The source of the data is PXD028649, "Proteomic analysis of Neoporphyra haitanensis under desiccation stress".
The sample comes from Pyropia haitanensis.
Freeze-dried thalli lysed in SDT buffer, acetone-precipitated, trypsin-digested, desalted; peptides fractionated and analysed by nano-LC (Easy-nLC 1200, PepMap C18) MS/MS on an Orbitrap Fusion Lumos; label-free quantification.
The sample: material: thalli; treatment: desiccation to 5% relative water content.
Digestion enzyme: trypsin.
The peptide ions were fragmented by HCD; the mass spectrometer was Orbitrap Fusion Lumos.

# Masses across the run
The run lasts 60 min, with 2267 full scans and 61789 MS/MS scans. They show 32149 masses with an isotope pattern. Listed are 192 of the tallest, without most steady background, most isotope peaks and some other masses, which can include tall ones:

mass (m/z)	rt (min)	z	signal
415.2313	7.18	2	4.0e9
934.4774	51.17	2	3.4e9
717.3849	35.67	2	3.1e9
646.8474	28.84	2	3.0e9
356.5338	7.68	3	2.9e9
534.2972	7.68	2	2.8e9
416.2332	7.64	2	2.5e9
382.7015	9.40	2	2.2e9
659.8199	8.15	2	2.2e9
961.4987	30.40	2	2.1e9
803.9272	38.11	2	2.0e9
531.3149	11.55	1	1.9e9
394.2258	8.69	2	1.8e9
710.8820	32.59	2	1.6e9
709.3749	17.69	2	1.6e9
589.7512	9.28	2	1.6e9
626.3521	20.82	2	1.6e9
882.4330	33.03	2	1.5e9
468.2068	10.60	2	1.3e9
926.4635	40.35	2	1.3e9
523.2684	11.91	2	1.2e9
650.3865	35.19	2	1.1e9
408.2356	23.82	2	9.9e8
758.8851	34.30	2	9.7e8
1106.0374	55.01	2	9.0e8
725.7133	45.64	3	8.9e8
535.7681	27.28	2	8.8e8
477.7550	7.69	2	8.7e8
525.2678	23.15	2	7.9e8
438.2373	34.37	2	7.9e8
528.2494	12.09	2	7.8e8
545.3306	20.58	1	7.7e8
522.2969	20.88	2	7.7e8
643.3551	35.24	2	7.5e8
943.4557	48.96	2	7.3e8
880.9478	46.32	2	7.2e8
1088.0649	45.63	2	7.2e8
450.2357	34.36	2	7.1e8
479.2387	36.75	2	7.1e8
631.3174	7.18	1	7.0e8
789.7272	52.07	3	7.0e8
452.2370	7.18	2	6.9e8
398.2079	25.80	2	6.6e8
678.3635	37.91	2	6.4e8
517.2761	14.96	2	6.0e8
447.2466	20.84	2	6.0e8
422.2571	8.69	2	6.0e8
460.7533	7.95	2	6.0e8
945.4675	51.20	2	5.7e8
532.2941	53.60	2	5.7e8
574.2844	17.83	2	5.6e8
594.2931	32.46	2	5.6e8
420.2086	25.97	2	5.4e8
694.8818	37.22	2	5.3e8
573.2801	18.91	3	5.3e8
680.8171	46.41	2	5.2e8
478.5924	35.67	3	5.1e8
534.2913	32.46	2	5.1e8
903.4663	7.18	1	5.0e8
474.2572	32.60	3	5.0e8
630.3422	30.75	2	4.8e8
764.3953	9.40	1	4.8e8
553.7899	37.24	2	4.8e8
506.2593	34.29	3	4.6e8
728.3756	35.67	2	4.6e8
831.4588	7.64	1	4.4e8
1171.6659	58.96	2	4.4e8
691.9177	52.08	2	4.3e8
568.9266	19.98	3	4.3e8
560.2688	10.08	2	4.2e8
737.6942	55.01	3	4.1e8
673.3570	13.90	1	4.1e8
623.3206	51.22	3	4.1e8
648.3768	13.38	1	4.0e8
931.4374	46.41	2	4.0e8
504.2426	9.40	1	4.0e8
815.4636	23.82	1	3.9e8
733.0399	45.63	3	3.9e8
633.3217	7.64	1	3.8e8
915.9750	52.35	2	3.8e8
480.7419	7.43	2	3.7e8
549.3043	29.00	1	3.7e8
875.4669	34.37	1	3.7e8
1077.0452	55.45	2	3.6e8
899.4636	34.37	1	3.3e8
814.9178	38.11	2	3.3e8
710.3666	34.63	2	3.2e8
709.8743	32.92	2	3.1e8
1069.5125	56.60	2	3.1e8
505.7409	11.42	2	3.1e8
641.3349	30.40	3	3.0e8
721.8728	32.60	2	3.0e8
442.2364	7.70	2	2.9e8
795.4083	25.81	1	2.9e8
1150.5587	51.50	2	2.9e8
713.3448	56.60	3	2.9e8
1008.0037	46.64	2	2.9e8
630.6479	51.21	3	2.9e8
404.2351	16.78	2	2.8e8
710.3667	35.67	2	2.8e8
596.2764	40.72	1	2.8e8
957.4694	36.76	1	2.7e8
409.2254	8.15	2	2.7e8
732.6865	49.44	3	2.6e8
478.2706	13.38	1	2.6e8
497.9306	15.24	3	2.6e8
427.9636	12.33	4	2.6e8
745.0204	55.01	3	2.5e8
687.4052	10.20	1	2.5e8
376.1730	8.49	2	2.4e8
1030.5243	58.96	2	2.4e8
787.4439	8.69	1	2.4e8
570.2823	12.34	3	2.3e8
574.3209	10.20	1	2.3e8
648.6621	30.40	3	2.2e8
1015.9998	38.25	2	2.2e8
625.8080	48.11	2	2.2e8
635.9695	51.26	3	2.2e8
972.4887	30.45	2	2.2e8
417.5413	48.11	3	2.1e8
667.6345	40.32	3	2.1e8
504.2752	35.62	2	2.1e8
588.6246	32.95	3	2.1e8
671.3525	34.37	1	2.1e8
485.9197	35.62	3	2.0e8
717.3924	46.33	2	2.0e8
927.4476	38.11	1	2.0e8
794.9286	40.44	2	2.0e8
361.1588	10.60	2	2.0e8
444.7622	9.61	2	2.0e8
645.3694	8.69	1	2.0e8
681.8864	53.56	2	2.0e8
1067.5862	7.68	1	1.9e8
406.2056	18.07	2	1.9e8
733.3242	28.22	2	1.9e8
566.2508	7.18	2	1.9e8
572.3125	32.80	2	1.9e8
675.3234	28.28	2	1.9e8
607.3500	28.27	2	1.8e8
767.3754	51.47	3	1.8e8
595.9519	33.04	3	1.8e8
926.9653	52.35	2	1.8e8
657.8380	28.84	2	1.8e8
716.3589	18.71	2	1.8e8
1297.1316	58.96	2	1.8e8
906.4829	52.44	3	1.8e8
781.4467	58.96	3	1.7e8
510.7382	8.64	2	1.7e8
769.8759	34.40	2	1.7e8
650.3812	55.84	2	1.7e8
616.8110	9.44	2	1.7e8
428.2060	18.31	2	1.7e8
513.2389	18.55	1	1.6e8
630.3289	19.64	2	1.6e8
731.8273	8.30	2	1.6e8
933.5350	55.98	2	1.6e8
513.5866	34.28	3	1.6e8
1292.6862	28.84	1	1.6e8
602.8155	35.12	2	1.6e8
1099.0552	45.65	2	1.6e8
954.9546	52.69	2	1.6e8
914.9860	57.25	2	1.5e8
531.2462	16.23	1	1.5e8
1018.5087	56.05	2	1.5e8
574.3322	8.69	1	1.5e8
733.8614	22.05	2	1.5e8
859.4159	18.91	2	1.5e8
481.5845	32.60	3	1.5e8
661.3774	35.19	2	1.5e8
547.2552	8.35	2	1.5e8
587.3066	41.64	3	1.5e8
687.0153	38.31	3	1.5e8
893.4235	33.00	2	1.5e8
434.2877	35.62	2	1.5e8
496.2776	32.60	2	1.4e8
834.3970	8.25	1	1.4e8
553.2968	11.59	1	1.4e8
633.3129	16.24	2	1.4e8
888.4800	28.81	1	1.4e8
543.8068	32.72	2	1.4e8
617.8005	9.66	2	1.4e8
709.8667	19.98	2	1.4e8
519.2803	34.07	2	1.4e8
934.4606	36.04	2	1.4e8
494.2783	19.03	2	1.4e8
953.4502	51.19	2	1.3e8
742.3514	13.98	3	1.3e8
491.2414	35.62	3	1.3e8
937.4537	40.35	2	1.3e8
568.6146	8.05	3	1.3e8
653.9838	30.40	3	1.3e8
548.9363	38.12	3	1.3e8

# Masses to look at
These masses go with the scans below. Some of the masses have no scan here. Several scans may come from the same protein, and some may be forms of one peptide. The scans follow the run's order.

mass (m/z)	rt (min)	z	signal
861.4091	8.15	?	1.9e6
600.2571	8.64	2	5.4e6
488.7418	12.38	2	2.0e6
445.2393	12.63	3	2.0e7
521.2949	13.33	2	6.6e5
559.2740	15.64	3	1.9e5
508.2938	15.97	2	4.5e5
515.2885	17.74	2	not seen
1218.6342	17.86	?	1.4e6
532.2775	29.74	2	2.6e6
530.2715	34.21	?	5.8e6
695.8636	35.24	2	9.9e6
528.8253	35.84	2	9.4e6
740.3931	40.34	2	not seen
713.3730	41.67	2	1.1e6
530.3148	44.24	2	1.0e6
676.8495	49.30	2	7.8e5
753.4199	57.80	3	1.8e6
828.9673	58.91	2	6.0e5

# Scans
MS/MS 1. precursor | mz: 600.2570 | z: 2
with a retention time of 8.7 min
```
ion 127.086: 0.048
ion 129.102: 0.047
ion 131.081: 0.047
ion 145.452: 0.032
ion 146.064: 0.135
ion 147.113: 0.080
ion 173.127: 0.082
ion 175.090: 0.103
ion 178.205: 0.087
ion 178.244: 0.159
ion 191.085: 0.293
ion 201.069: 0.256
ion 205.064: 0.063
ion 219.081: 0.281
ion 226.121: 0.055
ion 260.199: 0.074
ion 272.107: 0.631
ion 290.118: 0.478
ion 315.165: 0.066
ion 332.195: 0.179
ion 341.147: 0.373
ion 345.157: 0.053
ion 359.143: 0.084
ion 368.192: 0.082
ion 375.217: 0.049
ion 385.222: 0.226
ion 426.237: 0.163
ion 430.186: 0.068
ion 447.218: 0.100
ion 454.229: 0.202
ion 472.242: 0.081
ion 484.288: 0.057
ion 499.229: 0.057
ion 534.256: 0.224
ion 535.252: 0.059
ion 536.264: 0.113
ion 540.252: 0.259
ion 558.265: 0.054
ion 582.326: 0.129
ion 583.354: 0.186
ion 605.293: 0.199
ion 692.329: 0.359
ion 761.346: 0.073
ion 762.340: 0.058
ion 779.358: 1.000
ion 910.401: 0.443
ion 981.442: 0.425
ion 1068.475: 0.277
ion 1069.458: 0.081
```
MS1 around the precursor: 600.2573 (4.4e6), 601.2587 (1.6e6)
Top hit: MSAMSSASDNAK, 99%
Protein: Uncharacterized protein (I4F81_012240, A0ACC3CHW7, Pyropia yezoensis)
Peak labels: 779.358 y8+; 272.107 b3-H2O+; 290.118 b3+; 910.401 y9+; 981.442 y10+; 692.329 y7+; 191.085 a2+; 219.081 b2+; 1068.475 y11+; 201.069 b2-H2O+; 534.256 y5+; 605.293 y6+; 332.195 y3+; 447.218 y4+; 147.113 y1+; 761.346 y8-H2O+; 430.186 y4-NH3+; 315.165 y3-NH3+; 762.340 y8-NH3+; 129.102 y1-H2O+

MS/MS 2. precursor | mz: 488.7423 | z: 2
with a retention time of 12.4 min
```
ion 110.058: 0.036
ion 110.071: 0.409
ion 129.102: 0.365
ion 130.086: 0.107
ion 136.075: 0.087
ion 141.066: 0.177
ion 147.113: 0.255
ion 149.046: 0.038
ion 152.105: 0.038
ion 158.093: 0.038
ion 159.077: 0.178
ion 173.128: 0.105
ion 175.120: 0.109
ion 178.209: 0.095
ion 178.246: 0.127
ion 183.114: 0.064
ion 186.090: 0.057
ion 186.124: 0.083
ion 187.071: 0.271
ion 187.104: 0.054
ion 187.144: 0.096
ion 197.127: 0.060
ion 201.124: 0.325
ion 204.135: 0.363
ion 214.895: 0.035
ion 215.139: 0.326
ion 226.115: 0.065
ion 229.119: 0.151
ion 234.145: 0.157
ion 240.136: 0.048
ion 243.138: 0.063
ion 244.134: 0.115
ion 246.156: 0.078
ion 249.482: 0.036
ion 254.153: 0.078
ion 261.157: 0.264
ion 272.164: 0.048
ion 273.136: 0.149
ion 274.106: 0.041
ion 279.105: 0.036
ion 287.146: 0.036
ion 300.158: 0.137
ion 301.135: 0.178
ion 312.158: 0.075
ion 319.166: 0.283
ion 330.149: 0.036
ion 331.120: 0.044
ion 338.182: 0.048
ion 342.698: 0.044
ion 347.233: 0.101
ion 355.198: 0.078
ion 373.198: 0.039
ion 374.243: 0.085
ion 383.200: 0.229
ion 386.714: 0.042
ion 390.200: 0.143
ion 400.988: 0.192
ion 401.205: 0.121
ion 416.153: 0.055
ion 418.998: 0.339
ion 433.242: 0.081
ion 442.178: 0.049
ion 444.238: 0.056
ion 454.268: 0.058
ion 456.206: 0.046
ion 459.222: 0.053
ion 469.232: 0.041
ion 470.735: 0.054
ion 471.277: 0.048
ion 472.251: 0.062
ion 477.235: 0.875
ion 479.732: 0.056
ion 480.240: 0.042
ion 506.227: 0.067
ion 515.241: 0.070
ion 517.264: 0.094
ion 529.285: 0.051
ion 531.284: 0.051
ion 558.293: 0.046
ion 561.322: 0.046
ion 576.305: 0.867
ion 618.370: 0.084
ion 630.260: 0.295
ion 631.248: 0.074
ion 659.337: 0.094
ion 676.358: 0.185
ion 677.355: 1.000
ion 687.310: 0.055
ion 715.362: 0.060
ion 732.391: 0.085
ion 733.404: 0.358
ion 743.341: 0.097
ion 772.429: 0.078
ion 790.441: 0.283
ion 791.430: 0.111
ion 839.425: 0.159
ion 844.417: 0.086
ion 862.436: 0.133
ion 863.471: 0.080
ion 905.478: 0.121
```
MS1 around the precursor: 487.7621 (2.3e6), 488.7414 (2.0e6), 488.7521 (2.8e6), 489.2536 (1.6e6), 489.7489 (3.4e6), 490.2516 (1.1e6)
Top hit: HYDVDLSK, 99%
Protein: Uncharacterized protein (I4F81_010032, A0ACC3CBA6, Pyropia yezoensis)
Peak labels: 110.071 immonium H; 129.102 y1-H2O+; 630.260 b5+; 147.113 y1+; 676.358 y6+; 301.135 b2+; 839.425 y7+; 234.145 y2+; 273.136 a2+; 130.086 y1-NH3+; 347.233 y3+; 743.341 b6+; 659.337 y6-NH3+; 136.075 immonium Y; 479.732 precursor-H2O++; 444.238 y4-H2O+; 416.153 b3+; 272.164 y5-H2O++; 561.322 y5+; 480.240 precursor-NH3++
Likely co-fragmented peptide: ADLTVSADGK/2 at m/z 488.75, with 187.071 b2+; 204.135 y2+; 300.158 b3+; 319.166 y3+; 390.200 y4+; 401.205 b4+; 477.235 y5+; 576.305 y6+; 677.355 y7+; 790.441 y8+

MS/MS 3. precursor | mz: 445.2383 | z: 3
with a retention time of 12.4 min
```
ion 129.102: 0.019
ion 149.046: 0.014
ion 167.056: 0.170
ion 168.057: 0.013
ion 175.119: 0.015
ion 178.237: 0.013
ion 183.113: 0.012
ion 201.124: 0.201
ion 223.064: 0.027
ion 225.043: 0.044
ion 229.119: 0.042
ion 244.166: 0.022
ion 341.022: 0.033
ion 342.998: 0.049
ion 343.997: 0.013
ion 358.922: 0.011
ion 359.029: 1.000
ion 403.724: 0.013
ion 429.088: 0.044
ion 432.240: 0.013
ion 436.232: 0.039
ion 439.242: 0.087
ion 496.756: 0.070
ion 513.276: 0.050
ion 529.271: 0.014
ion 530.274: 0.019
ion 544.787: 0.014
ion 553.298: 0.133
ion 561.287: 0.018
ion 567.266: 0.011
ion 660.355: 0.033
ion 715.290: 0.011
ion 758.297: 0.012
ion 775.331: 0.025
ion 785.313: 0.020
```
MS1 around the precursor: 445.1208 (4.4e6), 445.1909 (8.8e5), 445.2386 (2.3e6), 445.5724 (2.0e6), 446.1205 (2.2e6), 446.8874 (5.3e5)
Top hit: DILDAHRPPSGR, 98%
Protein: Photosystem I P700 chlorophyll a apoprotein A2 (psaB, Q1XDK3, Pyropia yezoensis)
Peak labels: 201.124 a2+; 553.298 y10++; 439.242 y8++; 496.756 y9++; 513.276 y5+; 229.119 b2+; 175.119 y1+; 544.787 y10-NH3++; 403.724 y7++

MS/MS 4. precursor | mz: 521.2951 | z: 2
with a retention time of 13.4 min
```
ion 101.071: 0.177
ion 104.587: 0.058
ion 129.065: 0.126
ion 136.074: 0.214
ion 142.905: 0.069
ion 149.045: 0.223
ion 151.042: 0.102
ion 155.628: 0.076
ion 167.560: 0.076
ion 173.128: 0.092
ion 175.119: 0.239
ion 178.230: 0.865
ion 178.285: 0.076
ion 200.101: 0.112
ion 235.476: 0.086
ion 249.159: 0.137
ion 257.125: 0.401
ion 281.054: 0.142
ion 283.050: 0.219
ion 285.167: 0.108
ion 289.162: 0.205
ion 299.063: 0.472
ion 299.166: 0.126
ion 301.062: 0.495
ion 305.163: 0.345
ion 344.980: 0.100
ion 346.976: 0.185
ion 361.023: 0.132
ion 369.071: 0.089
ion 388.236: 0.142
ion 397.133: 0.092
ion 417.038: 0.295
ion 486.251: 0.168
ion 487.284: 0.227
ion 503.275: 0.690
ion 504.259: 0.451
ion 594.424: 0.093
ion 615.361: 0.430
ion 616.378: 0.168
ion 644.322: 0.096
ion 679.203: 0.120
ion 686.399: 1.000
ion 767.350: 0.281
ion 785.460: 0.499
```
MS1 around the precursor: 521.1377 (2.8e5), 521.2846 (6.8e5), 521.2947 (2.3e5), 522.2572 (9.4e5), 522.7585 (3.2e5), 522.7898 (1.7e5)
Top hit: GAQVAQVVGGR, 99%
Protein: Uncharacterized protein (I4F81_012558, A0ACC3CJS3, Pyropia yezoensis)
Peak labels: 686.399 y7+; 785.460 y8+; 615.361 y6+; 257.125 b3+; 175.119 y1+; 289.162 y3+; 101.071 a2+; 388.236 y4+; 129.065 b2+

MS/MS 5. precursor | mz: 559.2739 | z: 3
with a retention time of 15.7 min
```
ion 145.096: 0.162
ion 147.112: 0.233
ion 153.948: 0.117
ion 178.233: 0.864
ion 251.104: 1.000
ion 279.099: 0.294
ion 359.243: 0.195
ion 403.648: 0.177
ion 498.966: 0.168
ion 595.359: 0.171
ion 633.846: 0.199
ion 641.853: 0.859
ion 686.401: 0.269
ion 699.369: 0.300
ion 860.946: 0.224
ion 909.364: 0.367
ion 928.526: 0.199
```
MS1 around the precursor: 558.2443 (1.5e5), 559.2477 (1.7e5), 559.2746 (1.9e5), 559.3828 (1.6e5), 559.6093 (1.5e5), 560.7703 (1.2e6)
Top hit: DYDPEQNKNNVLAR, 90%
Protein: a variant or close relative of Photosystem I P700 chlorophyll a apoprotein A2 (psaB, Q1XDK3, Pyropia yezoensis)
Peak labels: 251.104 a2+; 641.853 y11++; 699.369 y12++; 279.099 b2+; 686.401 y6+; 359.243 y3+

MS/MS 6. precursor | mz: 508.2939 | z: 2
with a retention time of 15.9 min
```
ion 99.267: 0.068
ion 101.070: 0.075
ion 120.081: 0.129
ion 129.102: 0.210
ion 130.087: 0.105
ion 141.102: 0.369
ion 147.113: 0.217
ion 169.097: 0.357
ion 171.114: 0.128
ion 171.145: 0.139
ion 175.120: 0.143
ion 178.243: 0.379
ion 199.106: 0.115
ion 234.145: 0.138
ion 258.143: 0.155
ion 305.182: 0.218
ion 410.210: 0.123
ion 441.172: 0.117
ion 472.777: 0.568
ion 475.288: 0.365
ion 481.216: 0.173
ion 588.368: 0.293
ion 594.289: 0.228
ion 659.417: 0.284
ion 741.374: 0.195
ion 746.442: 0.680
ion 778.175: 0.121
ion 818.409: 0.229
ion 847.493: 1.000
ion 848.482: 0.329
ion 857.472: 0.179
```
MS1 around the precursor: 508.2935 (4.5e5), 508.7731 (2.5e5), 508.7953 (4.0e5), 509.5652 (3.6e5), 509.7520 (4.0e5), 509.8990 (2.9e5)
Top hit: APTSALAVASK, 99%
Protein: Uncharacterized protein (I4F81_012604, A0ACC3CIZ3, Pyropia yezoensis)
Peak labels: 847.493 y9+; 746.442 y8+; 472.777 y10++; 141.102 a2+; 475.288 y5+; 169.097 b2+; 588.368 y6+; 659.417 y7+; 305.182 y3+; 147.113 y1+; 129.102 y1-H2O+; 234.145 y2+; 171.114 internal AV; 410.210 b5-H2O+; 199.106 internal PT; 130.087 y1-NH3+

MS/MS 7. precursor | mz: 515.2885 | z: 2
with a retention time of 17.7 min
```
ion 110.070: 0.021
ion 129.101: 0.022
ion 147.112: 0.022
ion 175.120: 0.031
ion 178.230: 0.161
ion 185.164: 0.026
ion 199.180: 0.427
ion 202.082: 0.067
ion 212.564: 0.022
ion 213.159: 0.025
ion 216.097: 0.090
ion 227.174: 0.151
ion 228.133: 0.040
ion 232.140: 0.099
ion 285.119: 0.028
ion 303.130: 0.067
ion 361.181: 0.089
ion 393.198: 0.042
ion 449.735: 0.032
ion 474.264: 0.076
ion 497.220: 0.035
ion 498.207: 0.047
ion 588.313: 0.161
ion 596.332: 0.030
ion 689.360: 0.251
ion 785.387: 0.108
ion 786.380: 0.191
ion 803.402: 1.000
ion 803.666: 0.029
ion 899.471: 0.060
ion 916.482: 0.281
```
Top hit: ILNTNIEGR, 99%
Protein: Uncharacterized protein (I4F81_005648, A0ACC3BYR5, Pyropia yezoensis)
Peak labels: 803.402 y7+; 199.180 a2+; 916.482 y8+; 689.360 y6+; 786.380 y7-NH3+; 588.313 y5+; 227.174 b2+; 785.387 y7-H2O+; 232.140 y2+; 216.097 internal NT; 361.181 y3+; 474.264 y4+; 899.471 y8-NH3+; 393.198 y7-H2O++; 228.133 internal LN; 449.735 y8-H2O++; 175.120 y1+

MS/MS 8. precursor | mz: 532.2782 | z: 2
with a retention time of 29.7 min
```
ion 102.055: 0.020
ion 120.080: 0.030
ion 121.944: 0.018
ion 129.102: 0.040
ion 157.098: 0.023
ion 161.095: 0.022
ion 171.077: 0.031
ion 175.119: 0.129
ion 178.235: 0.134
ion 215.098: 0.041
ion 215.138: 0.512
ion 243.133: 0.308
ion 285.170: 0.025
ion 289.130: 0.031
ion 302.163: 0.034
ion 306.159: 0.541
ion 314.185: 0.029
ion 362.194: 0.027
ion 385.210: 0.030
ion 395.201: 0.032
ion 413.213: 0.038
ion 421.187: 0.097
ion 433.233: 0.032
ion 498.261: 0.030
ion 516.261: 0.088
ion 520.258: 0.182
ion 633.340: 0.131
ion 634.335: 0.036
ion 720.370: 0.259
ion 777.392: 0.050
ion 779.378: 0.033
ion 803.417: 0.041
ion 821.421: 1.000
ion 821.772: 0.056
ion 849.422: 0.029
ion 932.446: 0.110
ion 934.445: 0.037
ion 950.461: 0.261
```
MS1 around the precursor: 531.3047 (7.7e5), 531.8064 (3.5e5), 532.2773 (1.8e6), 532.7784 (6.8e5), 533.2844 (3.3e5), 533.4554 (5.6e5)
Top hit: IETSLVDMR, 99%
Protein: Uncharacterized protein (I4F81_004951, A0ACC3BXW5, Pyropia yezoensis)
Peak labels: 821.421 y7+; 306.159 y2+; 215.138 a2+; 243.133 b2+; 950.461 y8+; 720.370 y6+; 520.258 y4+; 633.340 y5+; 175.119 y1+; 932.446 y8-H2O+; 421.187 y3+; 803.417 y7-H2O+; 289.130 y2-NH3+; 102.055 immonium E

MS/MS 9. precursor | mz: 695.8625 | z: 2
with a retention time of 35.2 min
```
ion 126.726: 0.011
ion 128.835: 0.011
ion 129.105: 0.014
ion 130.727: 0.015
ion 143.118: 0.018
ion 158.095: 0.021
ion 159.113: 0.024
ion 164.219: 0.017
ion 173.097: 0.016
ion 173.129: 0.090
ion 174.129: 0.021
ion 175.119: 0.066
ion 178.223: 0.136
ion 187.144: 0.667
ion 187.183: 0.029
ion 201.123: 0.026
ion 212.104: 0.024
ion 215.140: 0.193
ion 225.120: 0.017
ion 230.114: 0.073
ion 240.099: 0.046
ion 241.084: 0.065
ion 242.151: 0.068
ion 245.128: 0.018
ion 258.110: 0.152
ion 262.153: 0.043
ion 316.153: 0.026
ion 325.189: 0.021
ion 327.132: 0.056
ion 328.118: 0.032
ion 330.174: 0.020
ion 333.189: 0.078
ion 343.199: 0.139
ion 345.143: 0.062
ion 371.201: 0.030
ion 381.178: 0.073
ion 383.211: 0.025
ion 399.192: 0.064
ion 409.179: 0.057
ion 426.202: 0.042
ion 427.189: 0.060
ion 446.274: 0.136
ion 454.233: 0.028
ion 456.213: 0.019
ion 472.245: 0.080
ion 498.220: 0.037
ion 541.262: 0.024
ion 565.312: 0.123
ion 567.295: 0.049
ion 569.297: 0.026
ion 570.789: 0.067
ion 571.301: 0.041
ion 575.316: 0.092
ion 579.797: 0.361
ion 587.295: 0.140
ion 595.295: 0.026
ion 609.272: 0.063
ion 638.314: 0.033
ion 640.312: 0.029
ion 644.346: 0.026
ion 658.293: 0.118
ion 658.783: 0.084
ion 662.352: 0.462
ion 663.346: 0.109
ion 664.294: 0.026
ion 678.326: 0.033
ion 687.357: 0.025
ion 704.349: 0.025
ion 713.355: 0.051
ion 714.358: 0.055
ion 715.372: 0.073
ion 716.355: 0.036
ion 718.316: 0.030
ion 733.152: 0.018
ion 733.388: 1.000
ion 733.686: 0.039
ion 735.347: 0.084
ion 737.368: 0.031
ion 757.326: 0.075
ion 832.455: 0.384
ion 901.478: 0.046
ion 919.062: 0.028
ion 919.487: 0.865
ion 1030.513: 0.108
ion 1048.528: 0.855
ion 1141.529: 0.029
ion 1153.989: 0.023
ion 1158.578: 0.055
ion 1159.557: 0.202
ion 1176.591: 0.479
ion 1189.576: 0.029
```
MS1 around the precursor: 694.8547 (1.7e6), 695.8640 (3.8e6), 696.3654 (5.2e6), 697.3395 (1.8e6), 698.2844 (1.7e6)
Top hit: TLQESVASELASR, 99%
Protein: Uncharacterized protein (I4F81_012240, A0ACC3CHW7, Pyropia yezoensis)
Peak labels: 733.388 y7+; 919.487 y9+; 1048.528 y10+; 187.144 a2+; 1176.591 y11+; 662.352 y6+; 832.455 y8+; 579.797 y11-H2O++; 1159.557 y11-NH3+; 215.140 b2+; 258.110 internal QE; 343.199 b3+; 446.274 y4+; 1030.513 y10-H2O+; 575.316 y5+; 472.245 b4+; 333.189 y3+; 715.372 y7-H2O+; 230.114 internal QE-CO; 242.151 internal LQ; 175.119 y1+; 345.143 internal QES; 327.132 internal QES-H2O; 1158.578 y11-H2O+; 901.478 y9-H2O+; 240.099 internal QE-H2O; 262.153 y2+; 716.355 y7-NH3+; 454.233 b4-H2O+; 316.153 internal ESV; 687.357 precursor-NH3++; 541.262 b5-H2O+; 158.095 y1-NH3+; 325.189 b3-H2O+; 245.128 y2-NH3+

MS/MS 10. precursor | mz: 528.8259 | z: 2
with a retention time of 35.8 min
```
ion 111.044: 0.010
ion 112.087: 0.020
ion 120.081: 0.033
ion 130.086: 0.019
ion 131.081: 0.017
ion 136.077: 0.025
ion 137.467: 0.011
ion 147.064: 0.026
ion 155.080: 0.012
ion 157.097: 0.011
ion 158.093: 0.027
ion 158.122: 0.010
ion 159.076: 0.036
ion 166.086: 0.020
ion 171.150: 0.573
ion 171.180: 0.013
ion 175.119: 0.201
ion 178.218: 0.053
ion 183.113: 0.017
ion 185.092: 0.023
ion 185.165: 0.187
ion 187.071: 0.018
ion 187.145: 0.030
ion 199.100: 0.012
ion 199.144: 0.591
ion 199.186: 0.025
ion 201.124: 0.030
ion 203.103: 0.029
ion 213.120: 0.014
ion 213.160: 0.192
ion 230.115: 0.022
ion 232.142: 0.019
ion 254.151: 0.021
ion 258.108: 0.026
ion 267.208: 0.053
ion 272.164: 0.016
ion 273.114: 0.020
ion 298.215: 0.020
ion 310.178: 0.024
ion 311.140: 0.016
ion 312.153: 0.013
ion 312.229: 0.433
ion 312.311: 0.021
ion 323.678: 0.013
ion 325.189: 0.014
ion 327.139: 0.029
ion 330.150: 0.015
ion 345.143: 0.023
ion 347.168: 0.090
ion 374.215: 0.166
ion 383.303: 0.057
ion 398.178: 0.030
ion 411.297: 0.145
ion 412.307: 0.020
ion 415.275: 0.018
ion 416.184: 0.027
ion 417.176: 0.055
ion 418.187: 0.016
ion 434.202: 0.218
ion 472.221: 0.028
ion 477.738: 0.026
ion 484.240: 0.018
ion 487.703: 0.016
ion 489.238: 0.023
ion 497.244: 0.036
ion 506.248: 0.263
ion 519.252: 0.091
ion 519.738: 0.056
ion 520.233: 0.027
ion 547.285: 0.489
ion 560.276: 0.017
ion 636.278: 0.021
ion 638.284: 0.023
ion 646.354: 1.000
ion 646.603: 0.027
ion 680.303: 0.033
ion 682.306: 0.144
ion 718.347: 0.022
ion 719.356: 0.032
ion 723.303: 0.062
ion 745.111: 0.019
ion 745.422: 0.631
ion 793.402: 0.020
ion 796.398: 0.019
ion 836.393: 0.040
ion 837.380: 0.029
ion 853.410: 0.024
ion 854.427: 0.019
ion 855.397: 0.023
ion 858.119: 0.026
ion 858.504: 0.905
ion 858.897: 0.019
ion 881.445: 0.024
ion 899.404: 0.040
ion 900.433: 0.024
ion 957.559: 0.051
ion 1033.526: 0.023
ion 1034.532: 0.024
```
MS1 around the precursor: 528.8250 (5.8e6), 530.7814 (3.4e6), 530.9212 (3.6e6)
Top hit: VVLVVISGDR, 99%
Protein: Uncharacterized protein (I4F81_012240, A0ACC3CHW7, Pyropia yezoensis)
Peak labels: 646.354 y6+; 858.504 y8+; 745.422 y7+; 199.144 b2+; 171.150 a2+; 547.285 y5+; 312.229 b3+; 434.202 y4+; 175.119 y1+; 213.160 internal VL; 185.165 internal VL-CO; 411.297 b4+; 347.168 y3+; 383.303 a4+; 417.176 y4-NH3+; 201.124 internal IS; 416.184 y4-H2O+; 158.093 y1-NH3+; 112.087 immonium R-NH3; 183.113 internal IS-H2O; 323.678 y6++

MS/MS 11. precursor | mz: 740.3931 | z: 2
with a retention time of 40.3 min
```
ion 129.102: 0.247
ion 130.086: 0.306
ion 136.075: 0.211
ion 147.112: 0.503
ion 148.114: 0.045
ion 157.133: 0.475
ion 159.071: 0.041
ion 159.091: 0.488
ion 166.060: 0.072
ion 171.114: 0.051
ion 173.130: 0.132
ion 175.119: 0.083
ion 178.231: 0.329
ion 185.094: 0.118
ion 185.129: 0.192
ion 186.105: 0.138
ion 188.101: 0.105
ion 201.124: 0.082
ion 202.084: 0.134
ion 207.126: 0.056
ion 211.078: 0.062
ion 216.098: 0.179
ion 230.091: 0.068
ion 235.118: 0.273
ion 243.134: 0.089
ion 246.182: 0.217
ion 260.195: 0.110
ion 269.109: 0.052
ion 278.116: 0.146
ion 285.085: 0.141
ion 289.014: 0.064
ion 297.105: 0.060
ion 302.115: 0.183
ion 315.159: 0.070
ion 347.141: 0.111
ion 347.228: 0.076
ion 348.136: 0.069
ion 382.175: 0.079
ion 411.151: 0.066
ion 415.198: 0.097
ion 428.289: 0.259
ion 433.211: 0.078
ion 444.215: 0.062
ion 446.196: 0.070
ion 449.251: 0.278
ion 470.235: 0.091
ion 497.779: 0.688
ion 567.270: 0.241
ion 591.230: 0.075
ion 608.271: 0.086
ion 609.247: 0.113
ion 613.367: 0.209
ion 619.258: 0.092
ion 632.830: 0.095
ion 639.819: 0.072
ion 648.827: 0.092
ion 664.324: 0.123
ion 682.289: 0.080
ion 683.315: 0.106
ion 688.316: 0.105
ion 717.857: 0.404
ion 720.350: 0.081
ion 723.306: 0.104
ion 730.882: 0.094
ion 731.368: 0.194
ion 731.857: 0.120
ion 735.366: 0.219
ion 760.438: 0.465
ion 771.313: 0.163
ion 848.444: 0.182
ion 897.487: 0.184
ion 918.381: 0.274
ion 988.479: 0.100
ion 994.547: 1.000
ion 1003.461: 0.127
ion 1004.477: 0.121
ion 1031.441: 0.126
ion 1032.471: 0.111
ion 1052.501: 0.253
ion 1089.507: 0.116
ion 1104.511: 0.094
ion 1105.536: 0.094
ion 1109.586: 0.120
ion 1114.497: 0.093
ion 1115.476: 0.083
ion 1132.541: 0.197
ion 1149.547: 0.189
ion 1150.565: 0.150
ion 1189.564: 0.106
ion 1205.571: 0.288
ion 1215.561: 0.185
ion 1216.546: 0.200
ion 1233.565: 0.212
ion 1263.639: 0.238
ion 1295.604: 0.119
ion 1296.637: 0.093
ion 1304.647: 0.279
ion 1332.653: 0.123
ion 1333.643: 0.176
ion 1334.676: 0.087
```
Top hit: AIWDPHFGQPALK, 99%
Protein: Photosystem I P700 chlorophyll a apoprotein A2 (psaB, Q1XDK3, Pyropia yezoensis)
Peak labels: 994.547 y9+; 497.779 y9++; 147.112 y1+; 159.091 immonium W; 157.133 a2+; 760.438 y7+; 130.086 y1-NH3+; 449.251 y8++; 428.289 y4+; 1052.501 b9+; 129.102 y1-H2O+; 567.270 internal PHFGQ; 613.367 y6+; 1132.541 b10-NH3+; 185.129 b2+; 1149.547 b10+; 897.487 y8+; 1333.643 b12+; 664.324 internal PHFGQP; 1109.586 y10+; 260.195 y2+; 415.198 internal IWD; 720.350 b6+; 639.819 y11-NH3++; 148.114 y1+ isotope

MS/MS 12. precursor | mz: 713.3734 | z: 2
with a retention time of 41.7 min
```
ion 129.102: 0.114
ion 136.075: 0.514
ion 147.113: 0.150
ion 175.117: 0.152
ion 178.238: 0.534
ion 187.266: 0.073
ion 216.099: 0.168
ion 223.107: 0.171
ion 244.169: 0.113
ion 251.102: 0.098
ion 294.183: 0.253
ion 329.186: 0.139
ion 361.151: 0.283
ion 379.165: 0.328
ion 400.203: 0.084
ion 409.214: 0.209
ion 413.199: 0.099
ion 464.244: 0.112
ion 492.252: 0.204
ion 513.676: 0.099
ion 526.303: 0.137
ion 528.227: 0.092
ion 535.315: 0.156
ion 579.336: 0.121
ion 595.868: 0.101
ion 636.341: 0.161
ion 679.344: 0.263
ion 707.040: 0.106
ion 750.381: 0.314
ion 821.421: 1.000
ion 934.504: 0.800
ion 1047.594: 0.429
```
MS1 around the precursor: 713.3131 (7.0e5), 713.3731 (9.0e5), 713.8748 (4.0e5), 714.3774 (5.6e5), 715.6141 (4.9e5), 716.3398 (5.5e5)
Top hit: YSQLIANNLDFK, 99%
Protein: Uncharacterized protein (I4F81_005648, A0ACC3BYR5, Pyropia yezoensis)
Peak labels: 821.421 y7+; 934.504 y8+; 136.075 immonium Y; 1047.594 y9+; 379.165 b3+; 750.381 y6+; 361.151 b3-H2O+; 294.183 y2+; 409.214 y3+; 492.252 b4+; 223.107 a2+; 216.099 internal SQ; 636.341 y5+; 147.113 y1+; 329.186 internal SQL; 129.102 y1-H2O+; 251.102 b2+

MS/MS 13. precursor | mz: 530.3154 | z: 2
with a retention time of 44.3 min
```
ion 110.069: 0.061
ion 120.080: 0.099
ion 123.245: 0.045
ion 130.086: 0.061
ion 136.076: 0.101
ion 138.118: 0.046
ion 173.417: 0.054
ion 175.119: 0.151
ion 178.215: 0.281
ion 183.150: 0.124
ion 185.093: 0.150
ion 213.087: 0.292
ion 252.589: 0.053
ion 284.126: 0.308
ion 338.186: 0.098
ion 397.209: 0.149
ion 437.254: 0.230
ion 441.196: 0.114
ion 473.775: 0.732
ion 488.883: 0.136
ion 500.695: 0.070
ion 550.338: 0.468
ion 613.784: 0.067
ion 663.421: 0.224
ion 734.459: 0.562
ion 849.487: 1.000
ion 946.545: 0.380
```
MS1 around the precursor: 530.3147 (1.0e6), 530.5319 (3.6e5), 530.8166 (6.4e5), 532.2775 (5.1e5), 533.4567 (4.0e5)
Top hit: LPDALLVYR, 99%
Protein: Uncharacterized protein (I4F81_010032, A0ACC3CBA6, Pyropia yezoensis)
Peak labels: 849.487 y7+; 473.775 y8++; 734.459 y6+; 550.338 y4+; 946.545 y8+; 284.126 internal PDA; 213.087 internal PD; 437.254 y3+; 663.421 y5+; 175.119 y1+; 185.093 internal PD-CO; 397.209 b4+; 183.150 a2+; 136.076 immonium Y; 338.186 y2+

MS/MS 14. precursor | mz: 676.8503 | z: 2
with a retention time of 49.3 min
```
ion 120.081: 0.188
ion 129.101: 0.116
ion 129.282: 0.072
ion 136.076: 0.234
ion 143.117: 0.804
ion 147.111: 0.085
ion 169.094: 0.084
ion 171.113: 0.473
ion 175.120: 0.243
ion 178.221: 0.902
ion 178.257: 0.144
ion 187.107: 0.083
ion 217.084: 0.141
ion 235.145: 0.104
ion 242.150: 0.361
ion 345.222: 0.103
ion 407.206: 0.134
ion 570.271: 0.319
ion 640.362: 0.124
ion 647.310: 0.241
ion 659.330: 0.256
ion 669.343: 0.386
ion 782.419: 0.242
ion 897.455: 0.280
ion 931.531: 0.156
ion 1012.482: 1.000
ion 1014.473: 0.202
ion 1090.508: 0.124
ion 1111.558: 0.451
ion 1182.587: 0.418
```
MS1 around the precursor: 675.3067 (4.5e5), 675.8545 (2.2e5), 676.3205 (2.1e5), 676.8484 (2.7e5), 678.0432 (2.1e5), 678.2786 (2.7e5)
Top hit: GIAVDDLVYMTR, 99%
Protein: Uncharacterized protein (I4F81_000652, A0ACC3BJF0, Pyropia yezoensis)
Peak labels: 1012.482 y8+; 143.117 a2+; 171.113 b2+; 1111.558 y9+; 1182.587 y10+; 669.343 y5+; 242.150 b3+; 570.271 y4+; 897.455 y7+; 175.120 y1+; 782.419 y6+; 136.076 immonium Y; 407.206 y3+

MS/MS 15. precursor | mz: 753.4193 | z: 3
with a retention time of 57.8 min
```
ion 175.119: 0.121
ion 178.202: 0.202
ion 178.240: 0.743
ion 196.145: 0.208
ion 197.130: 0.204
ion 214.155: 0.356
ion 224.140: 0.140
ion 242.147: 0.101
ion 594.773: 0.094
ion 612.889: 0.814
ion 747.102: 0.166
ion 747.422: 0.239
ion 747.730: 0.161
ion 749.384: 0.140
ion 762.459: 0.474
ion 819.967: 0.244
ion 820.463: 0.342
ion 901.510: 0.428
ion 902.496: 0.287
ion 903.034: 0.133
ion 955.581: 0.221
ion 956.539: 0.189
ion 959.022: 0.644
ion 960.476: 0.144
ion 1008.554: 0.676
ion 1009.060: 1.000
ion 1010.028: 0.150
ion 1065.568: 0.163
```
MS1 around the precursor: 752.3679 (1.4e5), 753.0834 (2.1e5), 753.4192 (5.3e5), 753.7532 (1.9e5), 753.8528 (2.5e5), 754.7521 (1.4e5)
Top hit: QLVDYDALDLRPFLPGAVVR via the M+1 peak, 90%
Protein: Uncharacterized protein (I4F81_012558, A0ACC3CJS3, Pyropia yezoensis)
Peak labels: 1009.060 y18++ isotope; 612.889 y11++; 1008.554 y18++; 959.022 y17++; 762.459 y14++; 901.510 y16++; 214.155 a2+; 820.463 y15++ isotope; 819.967 y15++; 747.422 precursor-NH3+++; 955.581 y9+; 224.140 b2-H2O+; 175.119 y1+; 242.147 b2+

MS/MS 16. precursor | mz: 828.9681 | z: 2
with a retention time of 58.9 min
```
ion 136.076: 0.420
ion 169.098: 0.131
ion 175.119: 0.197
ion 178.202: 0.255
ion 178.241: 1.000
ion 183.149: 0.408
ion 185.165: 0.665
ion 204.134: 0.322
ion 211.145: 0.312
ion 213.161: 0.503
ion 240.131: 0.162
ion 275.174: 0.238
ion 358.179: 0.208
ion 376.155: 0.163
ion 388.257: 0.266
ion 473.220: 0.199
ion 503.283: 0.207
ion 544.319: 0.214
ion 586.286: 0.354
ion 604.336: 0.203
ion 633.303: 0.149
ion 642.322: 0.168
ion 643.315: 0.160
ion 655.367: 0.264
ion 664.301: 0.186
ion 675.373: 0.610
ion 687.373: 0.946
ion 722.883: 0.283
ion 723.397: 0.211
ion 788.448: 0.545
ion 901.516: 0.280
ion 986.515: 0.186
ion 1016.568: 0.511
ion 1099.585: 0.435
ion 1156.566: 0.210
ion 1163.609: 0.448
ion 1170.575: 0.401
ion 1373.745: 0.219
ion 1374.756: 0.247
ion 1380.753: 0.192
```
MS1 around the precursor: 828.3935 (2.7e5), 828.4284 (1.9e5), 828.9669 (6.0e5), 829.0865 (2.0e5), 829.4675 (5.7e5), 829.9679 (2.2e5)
Top hit: LVAPLM(ox)DLIATN(deam)LAGK, 99%
Protein: Uncharacterized protein (I4F81_005467, A0ACC3BYF7, Pyropia yezoensis)
Peak labels: 687.373 y13++; 185.165 a2+; 675.373 y7+; 788.448 y8+; 1016.568 y10+; 213.161 b2+; 1163.609 y11+; 183.149 internal PL-CO; 204.134 y2+; 211.145 internal PL; 722.883 y14++; 388.257 y4+; 1374.756 y13+ isotope; 275.174 y3+; 1373.745 y13+; 358.179 internal PLM(ox); 503.283 y5+; 604.336 y6+; 376.155 internal LM(ox)D; 169.098 internal AP

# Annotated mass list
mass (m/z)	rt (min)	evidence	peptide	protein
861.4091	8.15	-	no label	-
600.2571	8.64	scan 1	MSAMSSASDNAK	Uncharacterized protein (A0ACC3CHW7)
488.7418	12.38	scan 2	HYDVDLSK	Uncharacterized protein (A0ACC3CBA6)
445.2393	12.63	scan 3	DILDAHRPPSGR	psaB
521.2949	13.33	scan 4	GAQVAQVVGGR	Uncharacterized protein (A0ACC3CJS3)
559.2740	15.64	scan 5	DYDPEQNKNNVLAR	a variant or close relative of psaB
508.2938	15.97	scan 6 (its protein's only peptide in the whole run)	APTSALAVASK	Uncharacterized protein (A0ACC3CIZ3) (rests on one peptide)
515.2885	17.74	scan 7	ILNTNIEGR	Uncharacterized protein (A0ACC3BYR5)
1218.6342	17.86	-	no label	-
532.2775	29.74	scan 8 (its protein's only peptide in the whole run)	IETSLVDMR	Uncharacterized protein (A0ACC3BXW5) (rests on one peptide)
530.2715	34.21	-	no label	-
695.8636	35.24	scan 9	TLQESVASELASR	Uncharacterized protein (A0ACC3CHW7)
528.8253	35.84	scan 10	VVLVVISGDR	Uncharacterized protein (A0ACC3CHW7)
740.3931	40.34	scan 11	AIWDPHFGQPALK	psaB
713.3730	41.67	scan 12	YSQLIANNLDFK	Uncharacterized protein (A0ACC3BYR5)
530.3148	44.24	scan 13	LPDALLVYR	Uncharacterized protein (A0ACC3CBA6)
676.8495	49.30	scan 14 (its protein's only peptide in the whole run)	GIAVDDLVYMTR	Uncharacterized protein (A0ACC3BJF0) (rests on one peptide)
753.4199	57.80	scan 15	QLVDYDALDLRPFLPGAVVR via the M+1 peak	Uncharacterized protein (A0ACC3CJS3)
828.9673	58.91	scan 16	LVAPLM(ox)DLIATN(deam)LAGK	Uncharacterized protein (A0ACC3BYF7)

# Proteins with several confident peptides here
- Scans 1, 9 and 10: 3 peptides of Uncharacterized protein (I4F81_012240, A0ACC3CHW7, Pyropia yezoensis). These scans cover residues 131-140 and 311-335 of its 366 residues.
- Scans 2 and 13: 2 peptides of Uncharacterized protein (I4F81_010032, A0ACC3CBA6, Pyropia yezoensis). These scans cover residues 70-77 and 689-697 of its 902 residues.
- Scans 3, 5 and 11: 3 peptides of Photosystem I P700 chlorophyll a apoprotein A2 (psaB, Q1XDK3, Pyropia yezoensis) or of its close relatives.
- Scans 4 and 15: 2 peptides of Uncharacterized protein (I4F81_012558, A0ACC3CJS3, Pyropia yezoensis). These scans cover residues 202-221 and 536-546 of its 593 residues.
- Scans 7 and 12: 2 peptides of Uncharacterized protein (I4F81_005648, A0ACC3BYR5, Pyropia yezoensis). These scans cover residues 149-157 and 229-240 of its 288 residues.